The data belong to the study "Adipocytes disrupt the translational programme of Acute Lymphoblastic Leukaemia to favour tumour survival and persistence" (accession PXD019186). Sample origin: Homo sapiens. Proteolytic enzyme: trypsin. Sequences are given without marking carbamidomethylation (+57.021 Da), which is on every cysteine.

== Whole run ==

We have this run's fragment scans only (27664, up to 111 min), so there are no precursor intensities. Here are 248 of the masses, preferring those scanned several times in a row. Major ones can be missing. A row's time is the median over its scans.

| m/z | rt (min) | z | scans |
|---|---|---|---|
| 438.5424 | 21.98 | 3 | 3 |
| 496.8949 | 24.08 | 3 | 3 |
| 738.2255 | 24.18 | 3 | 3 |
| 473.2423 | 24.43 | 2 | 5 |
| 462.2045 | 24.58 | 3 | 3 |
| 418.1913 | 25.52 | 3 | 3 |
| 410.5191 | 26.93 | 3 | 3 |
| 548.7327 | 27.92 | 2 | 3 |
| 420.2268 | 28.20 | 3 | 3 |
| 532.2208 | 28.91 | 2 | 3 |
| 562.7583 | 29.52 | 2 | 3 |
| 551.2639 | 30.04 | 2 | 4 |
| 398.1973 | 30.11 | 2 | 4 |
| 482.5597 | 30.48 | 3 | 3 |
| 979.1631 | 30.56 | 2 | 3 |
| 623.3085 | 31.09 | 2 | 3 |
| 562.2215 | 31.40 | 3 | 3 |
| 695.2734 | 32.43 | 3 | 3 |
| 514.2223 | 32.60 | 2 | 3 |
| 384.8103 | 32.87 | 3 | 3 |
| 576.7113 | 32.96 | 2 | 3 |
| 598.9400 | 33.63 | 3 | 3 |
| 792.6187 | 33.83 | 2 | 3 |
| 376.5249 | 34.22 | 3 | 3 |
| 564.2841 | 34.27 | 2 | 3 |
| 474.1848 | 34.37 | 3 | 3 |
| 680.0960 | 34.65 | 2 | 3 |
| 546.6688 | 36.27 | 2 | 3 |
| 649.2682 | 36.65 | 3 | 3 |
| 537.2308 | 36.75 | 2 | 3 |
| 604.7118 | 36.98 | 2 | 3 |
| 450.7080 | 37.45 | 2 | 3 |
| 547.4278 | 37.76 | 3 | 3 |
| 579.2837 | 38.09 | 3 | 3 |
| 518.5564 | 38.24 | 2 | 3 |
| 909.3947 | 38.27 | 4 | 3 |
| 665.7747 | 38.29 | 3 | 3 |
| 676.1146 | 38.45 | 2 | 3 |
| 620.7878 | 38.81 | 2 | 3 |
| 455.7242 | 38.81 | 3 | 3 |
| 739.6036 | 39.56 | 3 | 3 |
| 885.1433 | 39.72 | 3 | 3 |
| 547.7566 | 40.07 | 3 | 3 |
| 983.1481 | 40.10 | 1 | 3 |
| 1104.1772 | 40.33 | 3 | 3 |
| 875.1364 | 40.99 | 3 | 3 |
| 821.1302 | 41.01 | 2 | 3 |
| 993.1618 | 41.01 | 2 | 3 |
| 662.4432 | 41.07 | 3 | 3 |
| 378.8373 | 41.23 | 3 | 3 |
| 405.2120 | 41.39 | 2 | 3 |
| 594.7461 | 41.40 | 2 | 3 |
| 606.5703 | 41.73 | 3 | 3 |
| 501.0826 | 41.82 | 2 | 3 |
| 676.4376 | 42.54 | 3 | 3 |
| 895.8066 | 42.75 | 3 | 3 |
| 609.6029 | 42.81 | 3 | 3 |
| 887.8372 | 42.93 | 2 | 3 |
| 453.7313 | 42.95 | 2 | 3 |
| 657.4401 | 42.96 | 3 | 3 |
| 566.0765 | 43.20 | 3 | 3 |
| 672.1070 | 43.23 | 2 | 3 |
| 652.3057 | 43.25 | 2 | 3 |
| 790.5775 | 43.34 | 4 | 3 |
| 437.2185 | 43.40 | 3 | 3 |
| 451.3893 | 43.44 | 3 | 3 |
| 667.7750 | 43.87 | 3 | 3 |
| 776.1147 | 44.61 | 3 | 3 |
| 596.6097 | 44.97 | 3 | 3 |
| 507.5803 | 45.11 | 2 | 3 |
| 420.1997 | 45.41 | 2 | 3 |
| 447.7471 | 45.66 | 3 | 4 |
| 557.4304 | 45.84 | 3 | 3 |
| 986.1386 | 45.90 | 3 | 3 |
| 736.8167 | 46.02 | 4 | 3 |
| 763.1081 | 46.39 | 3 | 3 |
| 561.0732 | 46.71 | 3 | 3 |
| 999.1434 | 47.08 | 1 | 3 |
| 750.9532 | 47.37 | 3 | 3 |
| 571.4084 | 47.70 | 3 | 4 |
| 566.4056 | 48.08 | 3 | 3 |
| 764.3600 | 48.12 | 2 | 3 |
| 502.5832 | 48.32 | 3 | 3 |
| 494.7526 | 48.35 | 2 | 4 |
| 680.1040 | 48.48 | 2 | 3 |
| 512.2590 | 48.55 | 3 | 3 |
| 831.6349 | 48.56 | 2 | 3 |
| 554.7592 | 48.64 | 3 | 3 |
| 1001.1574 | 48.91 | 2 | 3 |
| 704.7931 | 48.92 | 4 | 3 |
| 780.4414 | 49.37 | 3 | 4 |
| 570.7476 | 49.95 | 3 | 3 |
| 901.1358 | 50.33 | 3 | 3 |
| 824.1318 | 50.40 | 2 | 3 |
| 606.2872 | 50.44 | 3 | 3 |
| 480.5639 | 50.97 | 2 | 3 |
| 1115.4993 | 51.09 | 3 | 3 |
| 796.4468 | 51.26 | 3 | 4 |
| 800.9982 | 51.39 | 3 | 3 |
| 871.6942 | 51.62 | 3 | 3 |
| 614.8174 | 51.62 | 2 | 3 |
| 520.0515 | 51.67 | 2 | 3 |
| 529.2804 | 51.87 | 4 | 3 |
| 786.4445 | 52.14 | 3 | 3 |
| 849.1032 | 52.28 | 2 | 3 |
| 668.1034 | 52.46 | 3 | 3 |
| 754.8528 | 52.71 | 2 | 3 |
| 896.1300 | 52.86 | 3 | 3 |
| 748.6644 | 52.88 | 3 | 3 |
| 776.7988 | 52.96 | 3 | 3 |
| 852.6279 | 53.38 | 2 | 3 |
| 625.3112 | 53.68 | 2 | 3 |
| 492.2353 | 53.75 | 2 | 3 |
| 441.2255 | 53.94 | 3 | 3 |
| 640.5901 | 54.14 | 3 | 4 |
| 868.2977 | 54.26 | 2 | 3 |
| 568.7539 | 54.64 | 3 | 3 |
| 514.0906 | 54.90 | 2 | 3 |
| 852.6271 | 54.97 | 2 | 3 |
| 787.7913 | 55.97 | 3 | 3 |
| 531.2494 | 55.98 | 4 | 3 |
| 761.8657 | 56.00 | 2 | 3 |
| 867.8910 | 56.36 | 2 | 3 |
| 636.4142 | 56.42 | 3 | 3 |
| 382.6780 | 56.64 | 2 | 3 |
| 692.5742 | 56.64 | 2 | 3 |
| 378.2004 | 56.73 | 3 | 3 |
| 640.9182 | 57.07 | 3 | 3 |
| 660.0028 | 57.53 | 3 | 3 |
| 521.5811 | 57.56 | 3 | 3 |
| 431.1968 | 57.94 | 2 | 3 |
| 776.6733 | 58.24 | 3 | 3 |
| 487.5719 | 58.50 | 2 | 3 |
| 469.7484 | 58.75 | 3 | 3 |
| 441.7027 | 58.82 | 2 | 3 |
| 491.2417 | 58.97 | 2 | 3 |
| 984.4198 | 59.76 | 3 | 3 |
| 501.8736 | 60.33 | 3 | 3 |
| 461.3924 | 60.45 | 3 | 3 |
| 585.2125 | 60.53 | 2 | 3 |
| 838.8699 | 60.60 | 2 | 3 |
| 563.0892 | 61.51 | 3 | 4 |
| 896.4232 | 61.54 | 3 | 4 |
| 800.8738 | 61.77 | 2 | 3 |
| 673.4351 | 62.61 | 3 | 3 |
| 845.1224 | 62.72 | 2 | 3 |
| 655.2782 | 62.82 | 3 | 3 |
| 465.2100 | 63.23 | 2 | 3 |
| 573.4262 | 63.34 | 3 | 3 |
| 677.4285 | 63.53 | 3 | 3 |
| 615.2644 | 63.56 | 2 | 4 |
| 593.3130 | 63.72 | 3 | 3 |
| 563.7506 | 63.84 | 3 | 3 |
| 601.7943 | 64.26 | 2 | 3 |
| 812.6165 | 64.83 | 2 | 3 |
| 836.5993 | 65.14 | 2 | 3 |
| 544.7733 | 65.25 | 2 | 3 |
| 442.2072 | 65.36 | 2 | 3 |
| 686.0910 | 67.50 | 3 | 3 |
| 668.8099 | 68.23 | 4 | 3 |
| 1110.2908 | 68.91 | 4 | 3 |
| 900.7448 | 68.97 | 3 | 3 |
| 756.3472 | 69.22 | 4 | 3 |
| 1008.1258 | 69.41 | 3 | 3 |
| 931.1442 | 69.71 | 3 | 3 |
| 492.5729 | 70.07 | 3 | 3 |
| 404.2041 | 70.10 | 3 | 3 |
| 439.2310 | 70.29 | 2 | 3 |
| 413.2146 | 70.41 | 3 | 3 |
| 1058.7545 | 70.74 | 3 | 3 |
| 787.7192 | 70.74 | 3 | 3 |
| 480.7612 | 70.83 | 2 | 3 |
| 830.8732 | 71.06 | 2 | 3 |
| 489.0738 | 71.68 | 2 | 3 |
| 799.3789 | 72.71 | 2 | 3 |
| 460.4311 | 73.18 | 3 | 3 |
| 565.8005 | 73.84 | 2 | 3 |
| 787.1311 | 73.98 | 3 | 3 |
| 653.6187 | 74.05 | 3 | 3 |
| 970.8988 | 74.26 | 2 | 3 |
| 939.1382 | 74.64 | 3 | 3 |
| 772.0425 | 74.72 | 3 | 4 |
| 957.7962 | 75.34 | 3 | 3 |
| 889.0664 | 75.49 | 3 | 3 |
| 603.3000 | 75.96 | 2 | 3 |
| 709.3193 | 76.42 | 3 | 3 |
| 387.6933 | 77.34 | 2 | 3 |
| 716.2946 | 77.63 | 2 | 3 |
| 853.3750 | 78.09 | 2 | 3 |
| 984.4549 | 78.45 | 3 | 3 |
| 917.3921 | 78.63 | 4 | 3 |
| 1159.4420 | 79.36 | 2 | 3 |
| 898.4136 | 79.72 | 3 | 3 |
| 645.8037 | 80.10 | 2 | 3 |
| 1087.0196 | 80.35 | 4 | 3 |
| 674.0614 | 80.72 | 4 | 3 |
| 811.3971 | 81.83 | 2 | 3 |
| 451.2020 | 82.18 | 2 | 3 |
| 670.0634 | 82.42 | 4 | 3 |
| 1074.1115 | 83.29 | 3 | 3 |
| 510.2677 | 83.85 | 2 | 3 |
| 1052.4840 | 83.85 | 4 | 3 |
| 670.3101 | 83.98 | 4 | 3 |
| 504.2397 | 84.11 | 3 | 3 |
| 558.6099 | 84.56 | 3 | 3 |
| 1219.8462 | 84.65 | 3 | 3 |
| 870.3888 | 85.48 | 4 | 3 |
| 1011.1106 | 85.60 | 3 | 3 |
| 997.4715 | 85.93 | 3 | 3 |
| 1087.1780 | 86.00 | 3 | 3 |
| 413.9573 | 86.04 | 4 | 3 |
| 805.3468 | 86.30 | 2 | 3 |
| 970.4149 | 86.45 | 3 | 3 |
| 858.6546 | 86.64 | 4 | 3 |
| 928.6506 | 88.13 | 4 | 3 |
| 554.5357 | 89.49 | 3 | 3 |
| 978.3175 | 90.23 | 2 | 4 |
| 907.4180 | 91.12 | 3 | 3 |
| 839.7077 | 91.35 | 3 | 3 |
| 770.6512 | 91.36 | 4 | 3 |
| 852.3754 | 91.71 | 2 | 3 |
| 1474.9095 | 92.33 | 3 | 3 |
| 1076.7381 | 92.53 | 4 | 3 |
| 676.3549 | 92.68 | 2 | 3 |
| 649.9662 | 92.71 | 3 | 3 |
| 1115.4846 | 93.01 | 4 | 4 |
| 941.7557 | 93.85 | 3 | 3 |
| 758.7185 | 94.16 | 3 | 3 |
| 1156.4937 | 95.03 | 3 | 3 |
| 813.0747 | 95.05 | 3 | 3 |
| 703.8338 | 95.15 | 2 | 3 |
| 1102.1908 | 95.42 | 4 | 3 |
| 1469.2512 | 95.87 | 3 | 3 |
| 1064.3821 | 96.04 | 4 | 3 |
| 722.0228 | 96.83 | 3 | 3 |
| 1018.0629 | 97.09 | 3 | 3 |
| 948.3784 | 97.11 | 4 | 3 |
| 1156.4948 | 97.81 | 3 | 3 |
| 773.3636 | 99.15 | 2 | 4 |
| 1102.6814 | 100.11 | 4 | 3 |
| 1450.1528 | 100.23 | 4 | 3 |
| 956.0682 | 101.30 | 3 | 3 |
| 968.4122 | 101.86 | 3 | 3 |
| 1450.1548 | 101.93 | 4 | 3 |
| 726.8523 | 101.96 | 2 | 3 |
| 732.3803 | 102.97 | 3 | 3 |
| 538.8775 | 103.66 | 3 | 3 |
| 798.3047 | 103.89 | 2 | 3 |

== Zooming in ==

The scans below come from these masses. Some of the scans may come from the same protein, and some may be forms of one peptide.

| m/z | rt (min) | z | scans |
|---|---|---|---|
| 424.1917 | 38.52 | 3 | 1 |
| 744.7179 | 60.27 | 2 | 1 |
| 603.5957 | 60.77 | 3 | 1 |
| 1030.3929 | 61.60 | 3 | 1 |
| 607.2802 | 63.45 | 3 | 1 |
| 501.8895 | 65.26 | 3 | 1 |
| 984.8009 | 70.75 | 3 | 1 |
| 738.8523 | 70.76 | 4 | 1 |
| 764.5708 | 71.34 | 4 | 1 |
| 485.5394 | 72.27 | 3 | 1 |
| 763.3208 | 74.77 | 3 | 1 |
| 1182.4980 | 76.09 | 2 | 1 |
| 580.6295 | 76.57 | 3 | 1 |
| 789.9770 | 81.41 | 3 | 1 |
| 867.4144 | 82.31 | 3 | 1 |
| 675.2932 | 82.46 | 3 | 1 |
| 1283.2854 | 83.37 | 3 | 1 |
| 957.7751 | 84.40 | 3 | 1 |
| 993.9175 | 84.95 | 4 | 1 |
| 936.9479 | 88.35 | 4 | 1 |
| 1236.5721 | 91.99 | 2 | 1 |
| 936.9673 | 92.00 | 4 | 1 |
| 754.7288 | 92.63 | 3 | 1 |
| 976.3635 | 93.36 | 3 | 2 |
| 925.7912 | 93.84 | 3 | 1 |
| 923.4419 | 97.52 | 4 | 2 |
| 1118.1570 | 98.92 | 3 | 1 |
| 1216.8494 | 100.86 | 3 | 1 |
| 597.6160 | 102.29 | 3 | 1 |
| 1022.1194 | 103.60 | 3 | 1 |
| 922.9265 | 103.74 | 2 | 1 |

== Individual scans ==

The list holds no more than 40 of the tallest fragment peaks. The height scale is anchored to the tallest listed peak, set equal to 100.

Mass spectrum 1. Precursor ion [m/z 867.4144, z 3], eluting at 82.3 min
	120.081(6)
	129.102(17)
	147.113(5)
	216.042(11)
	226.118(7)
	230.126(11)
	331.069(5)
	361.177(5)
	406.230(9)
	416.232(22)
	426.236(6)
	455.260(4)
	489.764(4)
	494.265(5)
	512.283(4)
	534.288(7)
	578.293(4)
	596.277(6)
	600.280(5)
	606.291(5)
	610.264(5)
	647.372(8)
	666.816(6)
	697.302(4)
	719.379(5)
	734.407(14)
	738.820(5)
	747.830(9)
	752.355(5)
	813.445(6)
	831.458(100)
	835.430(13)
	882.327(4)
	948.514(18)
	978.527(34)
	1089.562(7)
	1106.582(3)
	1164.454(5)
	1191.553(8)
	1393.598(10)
Possible peptides:
  KTPQGPPEIY[Phospho]SDTQFPSLQSTAK (very high)
From: Protein CDV3 homolog (CDV3, Q9UKY7)
Ions assigned:
147.113	y1
406.230	y4
534.288	y5
647.372	y6
734.407	y7
831.458	y8
416.232	y8++
978.527	y9
489.764	y9++
1106.582	y10
455.260	b4
512.283	b5
835.430	b8
948.514	b9
1191.553	b10
596.277	b10++
1393.598	b12
697.302	b12++
747.830	b13++
129.102	y1-H2O
813.445	y8-H2O
1089.562	y10-NH3
738.820	b13-H2O++
226.118	int. PQ
331.069	int. Y[Phospho]S
426.236	int. PSLQ
606.291	int. PQGPPE
120.081	Imm-F
216.042	Imm-Y(ph)

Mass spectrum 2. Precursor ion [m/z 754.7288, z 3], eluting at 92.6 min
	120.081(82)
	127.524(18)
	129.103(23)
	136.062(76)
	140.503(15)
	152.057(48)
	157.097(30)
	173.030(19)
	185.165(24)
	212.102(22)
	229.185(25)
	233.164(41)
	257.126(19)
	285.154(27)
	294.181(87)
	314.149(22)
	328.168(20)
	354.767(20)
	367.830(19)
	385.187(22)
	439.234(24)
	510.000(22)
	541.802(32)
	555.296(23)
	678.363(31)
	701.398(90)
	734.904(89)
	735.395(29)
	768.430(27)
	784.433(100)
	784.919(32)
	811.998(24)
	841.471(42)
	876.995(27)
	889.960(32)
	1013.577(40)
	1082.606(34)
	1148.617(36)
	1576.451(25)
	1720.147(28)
Possible peptides:
  VGQQAIVLCIS[Phospho]PSKPNPVFK (very high)
From: Nuclear respiratory factor 1 (NRF1, Q16656)
Ions assigned:
294.181	y2
701.398	y6
1013.577	y9
889.960	y15++
157.097	b2
285.154	b3
1082.606	b10
541.802	y10-H3PO4++
678.363	y12-H3PO4++
734.904	y13-H3PO4++
784.433	y14-H3PO4++
129.103	a2
212.102	int. PN
257.126	int. QQ
555.296	int. PNPVF
120.081	Imm-F

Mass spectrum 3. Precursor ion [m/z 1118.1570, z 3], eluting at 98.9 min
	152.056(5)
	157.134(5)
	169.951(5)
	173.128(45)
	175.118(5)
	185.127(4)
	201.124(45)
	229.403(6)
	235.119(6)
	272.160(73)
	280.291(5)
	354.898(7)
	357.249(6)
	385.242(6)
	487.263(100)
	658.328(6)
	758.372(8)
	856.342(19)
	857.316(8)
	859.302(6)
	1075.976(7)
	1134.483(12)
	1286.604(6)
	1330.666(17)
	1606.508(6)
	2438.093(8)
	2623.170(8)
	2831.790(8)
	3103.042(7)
Possible peptides:
  TVAISDAAQLPHDYCTT[Phospho]PGGTLFSTT[Phospho]PGGTR (very low)
  TVAISDAAQLPHDYCTT[Phospho]PGGTLFS[Phospho]TTPGGTR (very low)
  TVAISDAAQLPHDY[Phospho]CTTPGGTLFSTT[Phospho]PGGTR (very low)
  TVAISDAAQLPHDYCT[Phospho]TPGGTLFSTT[Phospho]PGGTR (very low)
Same sequence; the site is what is uncertain.
From: Eukaryotic translation initiation factor 4E-binding protein 2 (EIF4EBP2, Q13542), if the peptide is right
Ions assigned, taking the likeliest candidate:
175.118	y1
487.263	y5
856.342	y8
201.124	b2
272.160	b3
385.242	b4
658.328	b7
758.372	y8-H3PO4
1330.666	y14-H3PO4
173.128	a2
357.249	a4
157.134	int. AI-CO
185.127	int. AI
235.119	int. PH

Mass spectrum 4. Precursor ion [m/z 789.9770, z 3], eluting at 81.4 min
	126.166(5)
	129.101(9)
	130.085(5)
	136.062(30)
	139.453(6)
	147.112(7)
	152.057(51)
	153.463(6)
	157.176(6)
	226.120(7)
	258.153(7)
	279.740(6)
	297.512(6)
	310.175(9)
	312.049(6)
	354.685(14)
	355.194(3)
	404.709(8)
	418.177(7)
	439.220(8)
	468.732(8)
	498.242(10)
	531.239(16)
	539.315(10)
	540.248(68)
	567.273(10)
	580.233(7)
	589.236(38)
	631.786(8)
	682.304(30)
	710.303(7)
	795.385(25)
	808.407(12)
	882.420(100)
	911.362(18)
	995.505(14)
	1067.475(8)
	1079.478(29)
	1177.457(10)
Possible peptides:
  RTGS[Phospho]NIS[Phospho]GAS[Phospho]SDISLDEQYK (very low)
  RTGS[Phospho]NIS[Phospho]GASS[Phospho]DISLDEQYK (very low)
  RTGS[Phospho]NISGAS[Phospho]S[Phospho]DISLDEQYK (very low)
  RT[Phospho]GSNIS[Phospho]GAS[Phospho]SDISLDEQYK (very low)
Same sequence; the site is what is uncertain.
From: Oxysterol-binding protein 1 (OSBP, P22059), if the peptide is right
Ions assigned, taking the likeliest candidate:
147.112	y1
310.175	y2
567.273	y4
682.304	y5
795.385	y6
882.420	y7
995.505	y8
258.153	b2
129.101	y1-H2O
130.085	y1-NH3
498.242	b5-H3PO4
418.177	b8-H3PO4++

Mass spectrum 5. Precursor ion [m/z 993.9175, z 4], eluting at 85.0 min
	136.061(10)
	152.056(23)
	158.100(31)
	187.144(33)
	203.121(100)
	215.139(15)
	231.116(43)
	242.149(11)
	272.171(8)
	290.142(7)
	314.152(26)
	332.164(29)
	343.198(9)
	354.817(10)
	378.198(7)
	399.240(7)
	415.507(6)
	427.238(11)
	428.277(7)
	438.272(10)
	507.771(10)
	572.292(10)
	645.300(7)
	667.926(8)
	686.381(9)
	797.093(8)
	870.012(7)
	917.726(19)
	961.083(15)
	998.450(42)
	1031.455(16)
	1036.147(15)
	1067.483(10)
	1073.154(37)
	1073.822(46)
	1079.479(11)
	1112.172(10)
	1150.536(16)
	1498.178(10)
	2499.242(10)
Possible peptides:
  MVTLQLLNQQEQEKEES[Phospho]S[Phospho]S[Phospho]EEEEEKAEERPR (low)
From: FK506-binding protein 15 (FKBP15, Q5T1M5), if the peptide is right
Ions assigned:
272.171	y2
428.277	y3
507.771	y8++
572.292	y9++
231.116	b2
332.164	b3
686.381	b6
314.152	b3-H2O
427.238	b4-H2O
203.121	a2
343.198	int. TLQ

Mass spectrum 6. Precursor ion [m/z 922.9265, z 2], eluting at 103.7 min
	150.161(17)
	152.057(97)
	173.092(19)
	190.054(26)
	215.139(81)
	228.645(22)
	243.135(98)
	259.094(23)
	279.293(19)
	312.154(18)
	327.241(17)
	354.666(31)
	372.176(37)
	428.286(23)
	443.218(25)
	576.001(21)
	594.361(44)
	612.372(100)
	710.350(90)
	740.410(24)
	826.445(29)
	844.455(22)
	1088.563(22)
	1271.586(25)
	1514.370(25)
Possible peptides:
  LEEAMSELTMPSS[Phospho]VLK (moderate)
  LEEAMSELTMPS[Phospho]SVLK (very low)
Same sequence; the site is what is uncertain.
From: Tetratricopeptide repeat protein 7A (TTC7A, Q9ULT0)
Ions assigned, taking the likeliest candidate:
710.350	y6
1271.586	y11
243.135	b2
372.176	b3
443.218	b4
428.286	y4-H3PO4
612.372	y6-H3PO4
844.455	y8-H3PO4
215.139	a2
259.094	int. EE

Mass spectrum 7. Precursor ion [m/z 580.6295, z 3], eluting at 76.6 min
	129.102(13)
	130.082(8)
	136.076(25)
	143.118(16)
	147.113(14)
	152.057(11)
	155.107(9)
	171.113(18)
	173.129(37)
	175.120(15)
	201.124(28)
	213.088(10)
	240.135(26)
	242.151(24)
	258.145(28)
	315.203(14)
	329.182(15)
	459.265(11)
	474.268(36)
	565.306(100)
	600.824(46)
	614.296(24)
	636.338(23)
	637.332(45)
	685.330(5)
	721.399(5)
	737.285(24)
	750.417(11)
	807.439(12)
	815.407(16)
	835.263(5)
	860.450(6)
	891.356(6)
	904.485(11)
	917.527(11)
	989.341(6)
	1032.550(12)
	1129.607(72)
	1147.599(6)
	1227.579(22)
Possible peptides:
  LSGLAAPDYTRLS[Phospho]PAK (high)
  LSGLAAPDYT[Phospho]RLSPAK (very low)
Same sequence; the site is what is uncertain.
From: Histone-lysine N-methyltransferase, H3 lysine-79 specific (DOT1L, Q8TEK3)
Ions assigned, taking the likeliest candidate:
147.113	y1
315.203	y3
1227.579	y10
614.296	y10++
685.330	y12++
201.124	b2
258.145	b3
129.102	y1-H2O
917.527	y8-H3PO4
459.265	y8-H3PO4++
1032.550	y9-H3PO4
1129.607	y10-H3PO4
565.306	y10-H3PO4++
600.824	y11-H3PO4++
636.338	y12-H3PO4++
721.399	y14-H3PO4++
240.135	b3-H2O
173.129	a2
143.118	int. GL-CO
171.113	int. GL
213.088	int. PD
242.151	int. GLA
329.182	int. SGLA
136.076	Imm-Y

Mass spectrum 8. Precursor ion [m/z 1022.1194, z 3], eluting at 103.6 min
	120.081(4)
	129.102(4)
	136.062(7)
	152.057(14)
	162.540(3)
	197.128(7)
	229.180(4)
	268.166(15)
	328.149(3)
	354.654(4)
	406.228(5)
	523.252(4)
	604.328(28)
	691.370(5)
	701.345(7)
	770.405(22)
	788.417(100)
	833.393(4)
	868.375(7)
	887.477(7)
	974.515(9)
Possible peptides:
  LT[Phospho]ALNDSSLDLSMDSDNSMSVPSPTSATK (low)
  LTALNDSSLDLSMDSDNS[Phospho]MSVPSPTSATK (very low)
  LTALNDS[Phospho]SLDLSMDSDNSMSVPSPTSATK (very low)
  LTALNDSSLDLSMDS[Phospho]DNSMSVPSPTSATK (very low)
Same sequence; the site is what is uncertain.
From: Poly(A) polymerase alpha (PAPOLA, P51003), if the peptide is right
Ions assigned, taking the likeliest candidate:
406.228	y4
604.328	y6
691.370	y7
788.417	y8
887.477	y9
974.515	y10
129.102	y1-H2O
770.405	y8-H2O
197.128	b2-H3PO4
268.166	b3-H3PO4

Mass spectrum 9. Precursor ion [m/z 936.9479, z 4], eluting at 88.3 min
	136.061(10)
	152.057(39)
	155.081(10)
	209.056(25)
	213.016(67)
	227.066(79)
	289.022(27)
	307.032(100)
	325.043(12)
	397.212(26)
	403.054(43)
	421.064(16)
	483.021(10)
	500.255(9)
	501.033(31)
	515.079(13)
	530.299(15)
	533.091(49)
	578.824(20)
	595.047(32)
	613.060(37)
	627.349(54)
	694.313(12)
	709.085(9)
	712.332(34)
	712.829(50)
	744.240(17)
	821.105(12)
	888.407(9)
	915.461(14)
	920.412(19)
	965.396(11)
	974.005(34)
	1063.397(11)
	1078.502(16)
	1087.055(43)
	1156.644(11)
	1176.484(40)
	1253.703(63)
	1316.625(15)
Possible peptides:
  S[Phospho]PSHSGEPFGLPGLEPEPGGPQAGEPPPPLAGDKPHK (low)
  SPSHS[Phospho]GEPFGLPGLEPEPGGPQAGEPPPPLAGDKPHK (very low)
Same sequence; the site is what is uncertain.
From: Zinc finger protein 48 (ZNF48, Q96MX3), if the peptide is right
Ions assigned, taking the likeliest candidate:
530.299	y10++
1156.644	y11
578.824	y11++
1253.703	y12
627.349	y12++
974.005	y20++
1087.055	y22++
1063.397	b10
1176.484	b11
744.240	b7-H2O
965.396	b10-H3PO4
1078.502	b11-H3PO4

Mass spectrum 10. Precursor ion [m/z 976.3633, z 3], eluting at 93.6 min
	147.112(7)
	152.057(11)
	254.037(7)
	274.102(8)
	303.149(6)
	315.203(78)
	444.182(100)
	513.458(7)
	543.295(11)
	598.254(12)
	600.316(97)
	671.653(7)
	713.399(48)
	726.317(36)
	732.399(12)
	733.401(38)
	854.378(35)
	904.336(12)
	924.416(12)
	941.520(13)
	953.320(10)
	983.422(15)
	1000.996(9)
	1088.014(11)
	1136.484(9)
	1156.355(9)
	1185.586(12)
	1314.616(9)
Possible peptides:
  GRDDPGQQET[Phospho]DS[Phospho]S[Phospho]EDEDIIGPMPAK (high)
From: GPALPP motifs-containing protein 1 (GPALPP1, Q8IXQ4)
Ions assigned:
147.112	y1
315.203	y3
543.295	y5
600.316	y6
713.399	y7
941.520	y9
1185.586	y11
1314.616	y12
444.182	b4
598.254	b6
726.317	b7
854.378	b8
983.422	b9

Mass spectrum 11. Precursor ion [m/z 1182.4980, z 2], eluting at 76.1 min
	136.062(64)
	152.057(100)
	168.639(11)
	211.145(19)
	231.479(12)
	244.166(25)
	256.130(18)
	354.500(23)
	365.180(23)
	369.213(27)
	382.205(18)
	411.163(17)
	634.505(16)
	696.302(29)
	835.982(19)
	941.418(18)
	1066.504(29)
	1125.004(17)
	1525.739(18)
Possible peptides:
  LPASPSGSEDLSSVSSS[Phospho]PTSS[Phospho]PK (very low)
  LPASPSGSEDLS[Phospho]SVSSSPTSS[Phospho]PK (very low)
  LPASPSGSEDLSS[Phospho]VSSSPTSS[Phospho]PK (very low)
  LPASPSGSEDLSSVS[Phospho]SSPTSS[Phospho]PK (very low)
Same sequence; the site is what is uncertain.
From: KAT8 regulatory NSL complex subunit 3 (KANSL3, Q9P2N6), if the peptide is right
Ions assigned, taking the likeliest candidate:
244.166	y2
411.163	y3
696.302	y6
211.145	b2
369.213	b4
941.418	b10
256.130	int. PAS

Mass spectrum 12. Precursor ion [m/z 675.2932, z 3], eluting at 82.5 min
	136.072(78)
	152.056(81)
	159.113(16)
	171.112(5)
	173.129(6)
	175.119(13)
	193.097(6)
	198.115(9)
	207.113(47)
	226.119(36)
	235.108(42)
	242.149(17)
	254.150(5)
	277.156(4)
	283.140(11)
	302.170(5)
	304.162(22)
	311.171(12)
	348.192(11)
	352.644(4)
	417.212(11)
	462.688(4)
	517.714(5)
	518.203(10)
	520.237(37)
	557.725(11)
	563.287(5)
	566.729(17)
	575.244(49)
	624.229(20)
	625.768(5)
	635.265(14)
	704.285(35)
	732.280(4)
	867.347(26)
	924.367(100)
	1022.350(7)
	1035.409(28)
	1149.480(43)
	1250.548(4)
Possible peptides:
  AYLQSITPQGYS[Phospho]DSEER (very high)
From: Zinc finger E-box-binding homeobox 2 (ZEB2, O60315)
Ions assigned:
175.119	y1
304.162	y2
520.237	y4
635.265	y5
1022.350	y8
624.229	y10++
235.108	b2
348.192	b3
563.287	b5
704.285	y6-H3PO4
352.644	y6-H3PO4++
867.347	y7-H3PO4
924.367	y8-H3PO4
462.688	y8-H3PO4++
1149.480	y10-H3PO4
575.244	y10-H3PO4++
625.768	y11-H3PO4++
207.113	a2
226.119	int. PQ
242.149	int. LQ
277.156	int. YL
283.140	int. PQG
302.170	int. SIT

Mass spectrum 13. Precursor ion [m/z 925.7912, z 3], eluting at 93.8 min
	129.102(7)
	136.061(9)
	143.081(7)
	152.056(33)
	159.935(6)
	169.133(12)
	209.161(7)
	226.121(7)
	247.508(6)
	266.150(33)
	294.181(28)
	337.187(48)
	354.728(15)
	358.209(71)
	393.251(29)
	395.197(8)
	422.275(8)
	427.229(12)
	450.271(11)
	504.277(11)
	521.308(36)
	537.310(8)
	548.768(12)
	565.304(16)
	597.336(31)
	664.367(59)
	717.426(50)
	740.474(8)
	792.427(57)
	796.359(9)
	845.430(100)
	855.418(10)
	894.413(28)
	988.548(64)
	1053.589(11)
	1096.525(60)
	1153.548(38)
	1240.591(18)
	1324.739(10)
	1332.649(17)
Possible peptides:
  AAEPPVVQPVPPAALSGPSGEEGLS[Phospho]PGGK (high)
From: Lysine-specific demethylase 6B (KDM6B, O15054)
Ions assigned:
358.209	y4
894.413	y19++
143.081	b2
565.304	b6
664.367	b7
792.427	b8
988.548	b10
1324.739	b14
129.102	y1-H2O
427.229	y5-H3PO4
597.336	y7-H3PO4
855.418	y9-H3PO4
1096.525	y12-H3PO4
548.768	y12-H3PO4++
1153.548	y13-H3PO4
1240.591	y14-H3PO4
845.430	y19-H3PO4++
226.121	int. QP
266.150	int. PPA
294.181	int. PPV
337.187	int. PPAA
393.251	int. PPVV
450.271	int. PPAAL
521.308	int. PPVVQ

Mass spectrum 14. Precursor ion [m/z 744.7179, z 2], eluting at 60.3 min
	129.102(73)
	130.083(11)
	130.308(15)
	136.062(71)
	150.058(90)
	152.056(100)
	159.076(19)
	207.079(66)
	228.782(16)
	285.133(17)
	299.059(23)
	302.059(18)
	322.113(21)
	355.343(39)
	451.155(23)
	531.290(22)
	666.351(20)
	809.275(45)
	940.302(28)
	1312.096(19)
Possible peptides:
  S[Phospho]DHEEDNMEDGM (very high)
From: Zinc finger E-box-binding homeobox 2 (ZEB2, O60315)
Ions assigned:
150.058	y1
207.079	y2
940.302	y8
809.275	b7-H3PO4

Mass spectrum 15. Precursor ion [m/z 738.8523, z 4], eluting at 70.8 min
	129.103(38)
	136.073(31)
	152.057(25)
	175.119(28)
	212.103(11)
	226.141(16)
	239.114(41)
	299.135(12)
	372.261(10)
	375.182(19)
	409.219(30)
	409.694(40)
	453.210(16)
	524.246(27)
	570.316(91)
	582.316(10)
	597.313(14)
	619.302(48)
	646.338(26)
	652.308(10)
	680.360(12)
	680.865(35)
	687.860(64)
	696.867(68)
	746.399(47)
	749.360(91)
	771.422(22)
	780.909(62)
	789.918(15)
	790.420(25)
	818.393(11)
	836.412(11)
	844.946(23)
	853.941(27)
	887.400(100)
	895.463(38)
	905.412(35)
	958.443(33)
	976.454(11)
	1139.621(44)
Possible peptides:
  KNQTALDALHAQTVSQTAASS[Phospho]PQDAYR (very high)
From: Histone-lysine N-methyltransferase, H3 lysine-79 specific (DOT1L, Q8TEK3)
Ions assigned:
175.119	y1
409.219	y3
524.246	y4
652.308	y5
749.360	y6
375.182	y6++
582.316	b11++
646.338	b12++
696.867	b13++
746.399	b14++
789.918	b15++
853.941	b16++
409.694	y7-H3PO4++
905.412	y8-H3PO4
453.210	y8-H3PO4++
976.454	y9-H3PO4
687.860	b13-H2O++
780.909	b15-H2O++
844.946	b16-H2O++
895.463	b17-H2O++
136.073	Imm-Y
790.420	b15++ M+1

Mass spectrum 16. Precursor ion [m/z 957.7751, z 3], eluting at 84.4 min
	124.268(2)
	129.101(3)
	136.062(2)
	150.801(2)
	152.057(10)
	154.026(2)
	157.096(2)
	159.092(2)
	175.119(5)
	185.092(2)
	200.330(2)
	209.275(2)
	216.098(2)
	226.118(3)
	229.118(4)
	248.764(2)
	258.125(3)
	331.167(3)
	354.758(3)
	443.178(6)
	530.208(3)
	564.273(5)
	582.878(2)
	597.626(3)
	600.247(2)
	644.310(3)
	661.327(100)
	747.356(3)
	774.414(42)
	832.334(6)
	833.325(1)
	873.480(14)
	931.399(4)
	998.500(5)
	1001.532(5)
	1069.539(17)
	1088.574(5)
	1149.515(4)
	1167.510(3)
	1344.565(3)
Possible peptides:
  ITTLS[Phospho]PMGSGAAPSEESSSQVLPSSSQR (moderate)
  ITT[Phospho]LSPMGSGAAPSEESSSQVLPSSSQR (very low)
  IT[Phospho]TLSPMGSGAAPSEESSSQVLPSSSQR (very low)
  ITTLSPMGS[Phospho]GAAPSEESSSQVLPSSSQR (very low)
Same sequence; the site is what is uncertain.
From: KAT8 regulatory NSL complex subunit 3 (KANSL3, Q9P2N6)
Ions assigned, taking the likeliest candidate:
175.119	y1
564.273	y5
661.327	y6
331.167	y6++
774.414	y7
873.480	y8
1001.532	y9
1088.574	y10
1167.510	b12
644.310	y6-NH3
998.500	b11-H3PO4
1069.539	b12-H3PO4
1149.515	b12-H2O
157.096	int. PS-CO
185.092	int. PS
216.098	int. SQ
443.178	int. PSEE
530.208	int. PSEES

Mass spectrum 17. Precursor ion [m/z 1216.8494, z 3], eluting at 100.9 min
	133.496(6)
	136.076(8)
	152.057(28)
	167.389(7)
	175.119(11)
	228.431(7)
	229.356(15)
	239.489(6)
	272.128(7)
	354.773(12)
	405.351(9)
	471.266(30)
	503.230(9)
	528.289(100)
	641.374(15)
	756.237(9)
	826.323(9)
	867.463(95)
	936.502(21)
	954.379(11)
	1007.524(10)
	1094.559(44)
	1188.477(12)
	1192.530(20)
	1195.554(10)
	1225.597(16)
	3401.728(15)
Possible peptides:
  GAEQDNPNQYSWGENYAGSSGLMSAS[Phospho]PELGPAQR (high)
From: 4'-phosphopantetheine phosphatase (PANK4, Q9NVE7)
Ions assigned:
175.119	y1
471.266	y4
528.289	y5
641.374	y6
867.463	y8
1192.530	y11
826.323	b8
954.379	b9
936.502	y9-H3PO4
1007.524	y10-H3PO4
1094.559	y11-H3PO4
1225.597	y12-H3PO4
136.076	Imm-Y

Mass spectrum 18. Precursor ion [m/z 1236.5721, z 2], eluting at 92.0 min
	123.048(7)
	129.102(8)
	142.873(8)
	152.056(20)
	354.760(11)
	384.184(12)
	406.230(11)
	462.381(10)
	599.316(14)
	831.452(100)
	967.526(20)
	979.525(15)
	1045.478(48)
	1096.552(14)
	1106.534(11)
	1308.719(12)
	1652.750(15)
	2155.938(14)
Possible peptides:
  TPQGPPEIYS[Phospho]DTQFPSLQSTAK (very low)
  TPQGPPEIYSDT[Phospho]QFPSLQSTAK (very low)
  TPQGPPEIY[Phospho]SDTQFPSLQSTAK (very low)
Same sequence; the site is what is uncertain.
From: Protein CDV3 homolog (CDV3, Q9UKY7), if the peptide is right
Ions assigned, taking the likeliest candidate:
406.230	y4
831.452	y8
1652.750	y14
384.184	b4
129.102	y1-H2O

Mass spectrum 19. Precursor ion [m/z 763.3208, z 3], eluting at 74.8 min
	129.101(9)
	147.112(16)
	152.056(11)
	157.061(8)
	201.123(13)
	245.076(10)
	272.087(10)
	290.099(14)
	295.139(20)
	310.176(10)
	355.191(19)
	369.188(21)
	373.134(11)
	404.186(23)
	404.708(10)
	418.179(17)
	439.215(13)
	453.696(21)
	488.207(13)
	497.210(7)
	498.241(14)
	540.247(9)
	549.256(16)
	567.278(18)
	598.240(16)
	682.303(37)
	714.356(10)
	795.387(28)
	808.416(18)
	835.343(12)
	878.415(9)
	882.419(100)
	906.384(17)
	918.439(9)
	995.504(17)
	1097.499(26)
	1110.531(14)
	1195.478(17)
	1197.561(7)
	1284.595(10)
Possible peptides:
  RTGS[Phospho]NIS[Phospho]GASSDISLDEQYK (moderate)
  RT[Phospho]GSNIS[Phospho]GASSDISLDEQYK (very low)
Same sequence; the site is what is uncertain.
From: Oxysterol-binding protein 1 (OSBP, P22059)
Ions assigned, taking the likeliest candidate:
147.112	y1
310.176	y2
567.278	y4
682.303	y5
795.387	y6
882.419	y7
995.504	y8
1110.531	y9
1197.561	y10
1284.595	y11
129.101	y1-H2O
498.241	b5-H3PO4
290.099	b5-NH3++
835.343	b8-H3PO4
418.179	b8-H3PO4++
906.384	b9-H3PO4
453.696	b9-H3PO4++
497.210	b10-H3PO4++
1195.478	b12-H3PO4
598.240	b12-H3PO4++
201.123	int. IS
245.076	int. DE
373.134	int. DEQ

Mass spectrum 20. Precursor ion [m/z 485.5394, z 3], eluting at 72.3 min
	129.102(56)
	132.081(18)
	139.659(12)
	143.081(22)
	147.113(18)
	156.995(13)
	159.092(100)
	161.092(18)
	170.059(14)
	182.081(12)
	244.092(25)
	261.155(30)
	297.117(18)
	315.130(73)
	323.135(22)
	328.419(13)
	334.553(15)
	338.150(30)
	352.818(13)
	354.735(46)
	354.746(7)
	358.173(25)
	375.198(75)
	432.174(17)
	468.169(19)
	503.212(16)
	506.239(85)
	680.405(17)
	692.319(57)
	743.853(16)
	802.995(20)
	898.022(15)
Possible peptides:
  STNEAMEWMNNK (very high)
From: Heat shock 70 kDa protein 4 (HSPA4, P34932)
Ions assigned:
147.113	y1
261.155	y2
375.198	y3
506.239	y4
692.319	y5
432.174	b4
503.212	b5
129.102	y1-H2O
358.173	y3-NH3
338.150	y5-NH3++
161.092	a2
244.092	int. NE
297.117	int. NEA-H2O
315.130	int. NEA
159.092	Imm-W

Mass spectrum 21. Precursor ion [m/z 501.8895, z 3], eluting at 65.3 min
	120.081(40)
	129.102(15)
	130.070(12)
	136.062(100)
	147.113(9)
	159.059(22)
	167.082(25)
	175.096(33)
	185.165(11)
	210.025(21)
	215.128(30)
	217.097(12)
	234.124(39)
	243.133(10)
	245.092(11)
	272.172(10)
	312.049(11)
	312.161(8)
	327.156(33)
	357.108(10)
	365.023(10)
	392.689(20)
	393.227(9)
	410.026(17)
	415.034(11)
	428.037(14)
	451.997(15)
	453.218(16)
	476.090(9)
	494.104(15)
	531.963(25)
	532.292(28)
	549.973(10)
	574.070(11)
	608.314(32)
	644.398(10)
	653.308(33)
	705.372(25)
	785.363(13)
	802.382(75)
Possible peptides:
  NFELVDSS[Phospho]PCKK (very low)
  NFELVDS[Phospho]SPCKK (very low)
Same sequence; the site is what is uncertain.
From: Serine/threonine-protein kinase greatwall (MASTL, Q96GX5), if the peptide is right
Ions assigned, taking the likeliest candidate:
147.113	y1
532.292	y4
129.102	y1-H2O
245.092	b2-NH3
234.124	a2
120.081	Imm-F

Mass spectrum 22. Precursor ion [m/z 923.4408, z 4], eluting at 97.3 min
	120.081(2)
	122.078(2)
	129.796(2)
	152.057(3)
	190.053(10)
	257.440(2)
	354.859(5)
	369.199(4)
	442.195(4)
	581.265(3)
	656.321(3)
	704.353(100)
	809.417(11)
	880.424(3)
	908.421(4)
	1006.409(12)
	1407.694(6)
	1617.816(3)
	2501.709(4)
Possible peptides:
  ERPES[Phospho]PMVPSEQVVEEAVPLPPQALTTSQDGHR (low)
From: FK506-binding protein 15 (FKBP15, Q5T1M5), if the peptide is right
Ions assigned:
369.199	y3
1407.694	y13
704.353	y13++
1617.816	y15
809.417	y15++
1006.409	b8
581.265	b5-H3PO4
908.421	b8-H3PO4
442.195	int. PSEQ

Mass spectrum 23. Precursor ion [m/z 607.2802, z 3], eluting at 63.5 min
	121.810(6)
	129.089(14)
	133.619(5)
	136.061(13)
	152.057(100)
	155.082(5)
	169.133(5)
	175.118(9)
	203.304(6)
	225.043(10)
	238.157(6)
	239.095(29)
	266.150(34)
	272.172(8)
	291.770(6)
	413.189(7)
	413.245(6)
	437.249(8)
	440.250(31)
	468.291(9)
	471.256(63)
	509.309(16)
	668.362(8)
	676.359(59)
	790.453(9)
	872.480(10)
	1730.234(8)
Possible peptides: not identified

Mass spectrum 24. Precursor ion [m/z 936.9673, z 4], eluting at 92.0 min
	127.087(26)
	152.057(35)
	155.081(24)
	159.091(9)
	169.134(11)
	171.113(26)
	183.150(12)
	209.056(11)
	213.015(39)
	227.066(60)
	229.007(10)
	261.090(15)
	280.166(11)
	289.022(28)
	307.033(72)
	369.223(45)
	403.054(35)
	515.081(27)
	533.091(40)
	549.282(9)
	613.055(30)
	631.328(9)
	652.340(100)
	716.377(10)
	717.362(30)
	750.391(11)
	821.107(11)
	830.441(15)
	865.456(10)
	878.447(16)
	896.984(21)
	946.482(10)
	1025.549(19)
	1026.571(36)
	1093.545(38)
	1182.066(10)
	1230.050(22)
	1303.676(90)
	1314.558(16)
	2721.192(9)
Possible peptides: none found

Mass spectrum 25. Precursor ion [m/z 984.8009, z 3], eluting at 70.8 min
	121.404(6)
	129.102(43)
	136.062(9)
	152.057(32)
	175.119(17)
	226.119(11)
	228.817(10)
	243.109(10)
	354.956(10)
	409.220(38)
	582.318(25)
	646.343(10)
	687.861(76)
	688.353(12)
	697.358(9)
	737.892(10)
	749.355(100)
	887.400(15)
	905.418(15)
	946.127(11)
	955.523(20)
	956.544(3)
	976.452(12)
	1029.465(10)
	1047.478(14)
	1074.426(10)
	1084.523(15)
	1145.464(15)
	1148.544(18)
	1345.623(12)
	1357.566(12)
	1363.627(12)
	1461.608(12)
Same neutral mass as scan 15, in a different charge state and at about the same time. The peaks in common include scan 15's b11++, b12++, y1, y3 and y6.
Possible peptides:
  KNQTALDALHAQTVSQTAASS[Phospho]PQDAYR (moderate)
  KNQTALDALHAQTVSQTAAS[Phospho]SPQDAYR (very low)
Same sequence; the site is what is uncertain.
From: Histone-lysine N-methyltransferase, H3 lysine-79 specific (DOT1L, Q8TEK3)
Ions assigned, taking the likeliest candidate:
175.119	y1
409.220	y3
749.355	y6
1074.426	y9
1145.464	y10
1461.608	y13
955.523	b9
582.318	b11++
646.343	b12++
905.418	y8-H3PO4
976.452	y9-H3PO4
1047.478	y10-H3PO4
1148.544	y11-H3PO4
1363.627	y13-H3PO4
226.119	b2-NH3
687.861	b13-H2O++
688.353	b13-NH3++
737.892	b14-NH3++
243.109	int. NQ

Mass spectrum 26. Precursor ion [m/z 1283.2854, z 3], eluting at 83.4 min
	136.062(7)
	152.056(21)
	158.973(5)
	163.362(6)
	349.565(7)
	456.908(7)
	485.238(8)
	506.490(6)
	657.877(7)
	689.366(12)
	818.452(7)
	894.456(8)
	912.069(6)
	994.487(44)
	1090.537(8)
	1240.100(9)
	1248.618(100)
Possible peptides:
  IFPPETSASVAAT[Phospho]PPPSTASAPAAVNSSASADKPLSNMK (very low)
  IFPPETSASVAATPPPSTAS[Phospho]APAAVNSSASADKPLSNMK (very low)
  IFPPETSASVAATPPPS[Phospho]TASAPAAVNSSASADKPLSNMK (very low)
  IFPPETSAS[Phospho]VAATPPPSTASAPAAVNSSASADKPLSNMK (very low)
Same sequence; the site is what is uncertain.
From: Poly [ADP-ribose] polymerase 1 (PARP1, P09874), if the peptide is right
Ions assigned, taking the likeliest candidate:
689.366	y6
1090.537	y10
1248.618	y12
894.456	y18++
1240.100	y26-NH3++

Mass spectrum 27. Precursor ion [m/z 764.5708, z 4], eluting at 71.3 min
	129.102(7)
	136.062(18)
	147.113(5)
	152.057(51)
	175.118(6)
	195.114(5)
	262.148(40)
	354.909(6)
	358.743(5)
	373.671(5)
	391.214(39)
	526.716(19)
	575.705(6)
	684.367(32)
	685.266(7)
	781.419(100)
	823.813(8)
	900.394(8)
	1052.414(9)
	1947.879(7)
Possible peptides:
  KMDFDQDY[Phospho]EEFCKQTNDLHNELR (low)
  KMDFDQDYEEFCKQT[Phospho]NDLHNELR (very low)
Same sequence; the site is what is uncertain.
From: Dynein axonemal heavy chain 5 (DNAH5, Q8TE73), if the peptide is right
Ions assigned, taking the likeliest candidate:
175.118	y1
781.419	y6
391.214	y6++
684.367	y11++

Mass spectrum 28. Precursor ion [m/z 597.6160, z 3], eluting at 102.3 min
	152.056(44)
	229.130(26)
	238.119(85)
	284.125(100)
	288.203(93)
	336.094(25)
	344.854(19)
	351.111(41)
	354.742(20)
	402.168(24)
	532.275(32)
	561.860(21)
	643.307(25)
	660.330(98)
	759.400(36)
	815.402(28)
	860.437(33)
Possible peptides:
  S[Phospho]PAPADIAQTVQEDLR (high)
From: Ras GTPase-activating protein-binding protein 1 (G3BP1, Q13283)
Ions assigned:
288.203	y2
532.275	y4
660.330	y5
759.400	y6
860.437	y7
336.094	b3
643.307	y5-NH3
238.119	b3-H3PO4
284.125	int. PAD

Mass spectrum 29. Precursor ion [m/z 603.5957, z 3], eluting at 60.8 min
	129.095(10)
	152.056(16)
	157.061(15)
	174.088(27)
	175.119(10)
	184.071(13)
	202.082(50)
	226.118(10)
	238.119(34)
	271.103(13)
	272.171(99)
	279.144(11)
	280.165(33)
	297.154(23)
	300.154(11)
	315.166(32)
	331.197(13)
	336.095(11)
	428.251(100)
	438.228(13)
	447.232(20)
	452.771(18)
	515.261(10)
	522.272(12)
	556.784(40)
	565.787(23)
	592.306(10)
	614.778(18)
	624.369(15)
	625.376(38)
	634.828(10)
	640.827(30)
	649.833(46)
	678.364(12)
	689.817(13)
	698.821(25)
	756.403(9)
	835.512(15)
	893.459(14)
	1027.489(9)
Possible peptides:
  NSLPAS[Phospho]PAHQLSSS[Phospho]PR (moderate)
  NSLPAS[Phospho]PAHQLS[Phospho]SSPR (very low)
  NSLPAS[Phospho]PAHQLSS[Phospho]SPR (very low)
Same sequence; the site is what is uncertain.
From: Histone-lysine N-methyltransferase, H3 lysine-79 specific (DOT1L, Q8TEK3)
Ions assigned, taking the likeliest candidate:
175.119	y1
272.171	y2
202.082	b2
315.166	b3
515.261	y5-H3PO4
756.403	y7-H3PO4
893.459	y8-H3PO4
447.232	y8-H3PO4++
614.778	y11-H3PO4++
698.821	y13-H3PO4++
184.071	b2-H2O
297.154	b3-H2O
174.088	a2
336.095	int. PAS[Phospho]

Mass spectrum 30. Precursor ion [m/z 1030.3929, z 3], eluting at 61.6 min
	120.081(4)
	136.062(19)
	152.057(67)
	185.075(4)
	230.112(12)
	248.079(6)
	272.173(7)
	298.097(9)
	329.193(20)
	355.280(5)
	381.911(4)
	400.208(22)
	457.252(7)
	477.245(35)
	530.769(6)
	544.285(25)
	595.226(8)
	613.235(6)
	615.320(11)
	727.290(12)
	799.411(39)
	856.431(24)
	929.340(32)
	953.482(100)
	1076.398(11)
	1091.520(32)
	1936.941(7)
Possible peptides:
  HCDSINSDFGSESGGCGDSS[Phospho]PGPSASQGPR (low)
  HCDSINSDFGS[Phospho]ESGGCGDSSPGPSASQGPR (very low)
  HCDSINSDFGSES[Phospho]GGCGDSSPGPSASQGPR (very low)
  HCDSINSDFGSESGGCGDS[Phospho]SPGPSASQGPR (very low)
Same sequence; the site is what is uncertain.
From: Serine/threonine-protein kinase Nek9 (NEK9, Q8TD19)
Ions assigned, taking the likeliest candidate:
272.173	y2
329.193	y3
457.252	y4
544.285	y5
615.320	y6
799.411	y8
400.208	y8++
856.431	y9
953.482	y10
477.245	y10++
298.097	b2
613.235	b5
727.290	b6
929.340	b8
1076.398	b9
595.226	b5-H2O
120.081	Imm-F

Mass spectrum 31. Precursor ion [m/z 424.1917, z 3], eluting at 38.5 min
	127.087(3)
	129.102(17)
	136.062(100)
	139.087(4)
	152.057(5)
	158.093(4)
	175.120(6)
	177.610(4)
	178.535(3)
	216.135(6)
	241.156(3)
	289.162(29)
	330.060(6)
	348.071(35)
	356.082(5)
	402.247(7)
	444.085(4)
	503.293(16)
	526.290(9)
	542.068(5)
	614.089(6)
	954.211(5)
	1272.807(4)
Possible peptides:
  SKS[Phospho]PCQTLGGR (high)
From: TERF1-interacting nuclear factor 2 (TINF2, Q9BSI4)
Ions assigned:
175.120	y1
289.162	y3
402.247	y4
503.293	y5
216.135	b2
158.093	y1-NH3

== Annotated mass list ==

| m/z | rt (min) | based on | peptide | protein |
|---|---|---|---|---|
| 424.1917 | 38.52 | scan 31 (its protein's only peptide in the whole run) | SKS[Phospho]PCQTLGGR | TINF2 (rests on one peptide) |
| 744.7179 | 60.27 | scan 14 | S[Phospho]DHEEDNMEDGM | ZEB2 |
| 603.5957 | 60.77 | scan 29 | NSLPAS[Phospho]PAHQLSSS[Phospho]PR (site uncertain) | DOT1L |
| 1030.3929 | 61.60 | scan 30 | HCDSINSDFGSESGGCGDSS[Phospho]PGPSASQGPR (site uncertain) | NEK9 |
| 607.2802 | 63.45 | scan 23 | unknown | - |
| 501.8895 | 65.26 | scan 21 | NFELVDSS[Phospho]PCKK (only a guess) | MASTL, if the peptide is right |
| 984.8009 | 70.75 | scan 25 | KNQTALDALHAQTVSQTAASS[Phospho]PQDAYR (site uncertain) | DOT1L |
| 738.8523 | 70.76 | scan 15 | KNQTALDALHAQTVSQTAASS[Phospho]PQDAYR | DOT1L |
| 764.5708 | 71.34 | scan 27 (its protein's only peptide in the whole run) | KMDFDQDY[Phospho]EEFCKQTNDLHNELR (only a guess) | DNAH5, if the peptide is right (rests on one peptide) |
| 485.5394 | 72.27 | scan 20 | STNEAMEWMNNK | HSPA4 |
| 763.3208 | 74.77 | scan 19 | RTGS[Phospho]NIS[Phospho]GASSDISLDEQYK (site uncertain) | OSBP |
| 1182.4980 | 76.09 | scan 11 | LPASPSGSEDLSSVSSS[Phospho]PTSS[Phospho]PK (only a guess) | KANSL3, if the peptide is right |
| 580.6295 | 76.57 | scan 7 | LSGLAAPDYTRLS[Phospho]PAK (site uncertain) | DOT1L |
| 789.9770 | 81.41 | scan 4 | RTGS[Phospho]NIS[Phospho]GAS[Phospho]SDISLDEQYK (only a guess) | OSBP, if the peptide is right |
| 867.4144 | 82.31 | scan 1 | KTPQGPPEIY[Phospho]SDTQFPSLQSTAK | CDV3 |
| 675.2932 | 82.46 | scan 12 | AYLQSITPQGYS[Phospho]DSEER | ZEB2 |
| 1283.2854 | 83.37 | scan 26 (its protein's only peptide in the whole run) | IFPPETSASVAAT[Phospho]PPPSTASAPAAVNSSASADKPLSNMK (only a guess) | PARP1, if the peptide is right (rests on one peptide) |
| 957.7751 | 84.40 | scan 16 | ITTLS[Phospho]PMGSGAAPSEESSSQVLPSSSQR (site uncertain) | KANSL3 |
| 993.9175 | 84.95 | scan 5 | MVTLQLLNQQEQEKEES[Phospho]S[Phospho]S[Phospho]EEEEEKAEERPR (only a guess) | FKBP15, if the peptide is right |
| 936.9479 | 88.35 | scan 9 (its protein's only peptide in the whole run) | S[Phospho]PSHSGEPFGLPGLEPEPGGPQAGEPPPPLAGDKPHK (only a guess) | ZNF48, if the peptide is right (rests on one peptide) |
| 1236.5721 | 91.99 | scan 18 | TPQGPPEIYS[Phospho]DTQFPSLQSTAK (only a guess) | CDV3, if the peptide is right |
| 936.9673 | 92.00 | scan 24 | unknown | - |
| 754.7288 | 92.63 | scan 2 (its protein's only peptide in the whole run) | VGQQAIVLCIS[Phospho]PSKPNPVFK | NRF1 (rests on one peptide) |
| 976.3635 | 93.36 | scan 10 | GRDDPGQQET[Phospho]DS[Phospho]S[Phospho]EDEDIIGPMPAK | GPALPP1 |
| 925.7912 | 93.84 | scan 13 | AAEPPVVQPVPPAALSGPSGEEGLS[Phospho]PGGK | KDM6B |
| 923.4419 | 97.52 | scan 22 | ERPES[Phospho]PMVPSEQVVEEAVPLPPQALTTSQDGHR (uncertain) | FKBP15, if the peptide is right |
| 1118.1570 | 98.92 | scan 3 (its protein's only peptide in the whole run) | TVAISDAAQLPHDYCTT[Phospho]PGGTLFSTT[Phospho]PGGTR (only a guess) | EIF4EBP2, if the peptide is right (rests on one peptide) |
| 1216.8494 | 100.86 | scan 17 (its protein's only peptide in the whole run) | GAEQDNPNQYSWGENYAGSSGLMSAS[Phospho]PELGPAQR | PANK4 (rests on one peptide) |
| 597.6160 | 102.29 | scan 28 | S[Phospho]PAPADIAQTVQEDLR | G3BP1 |
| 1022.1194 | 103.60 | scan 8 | LT[Phospho]ALNDSSLDLSMDSDNSMSVPSPTSATK (only a guess) | PAPOLA, if the peptide is right |
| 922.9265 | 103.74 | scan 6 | LEEAMSELTMPSS[Phospho]VLK (site uncertain) | TTC7A |

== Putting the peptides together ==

- Scans 7, 15, 25 and 29: 3 peptides of Histone-lysine N-methyltransferase, H3 lysine-79 specific (DOT1L, Q8TEK3). These scans cover residues 428-454, 763-778 and 996-1011 of its 1537 residues.
- Scans 12 and 14: 2 peptides of Zinc finger E-box-binding homeobox 2 (ZEB2, O60315). These scans cover residues 1111-1127 and 1203-1214 of its 1214 residues.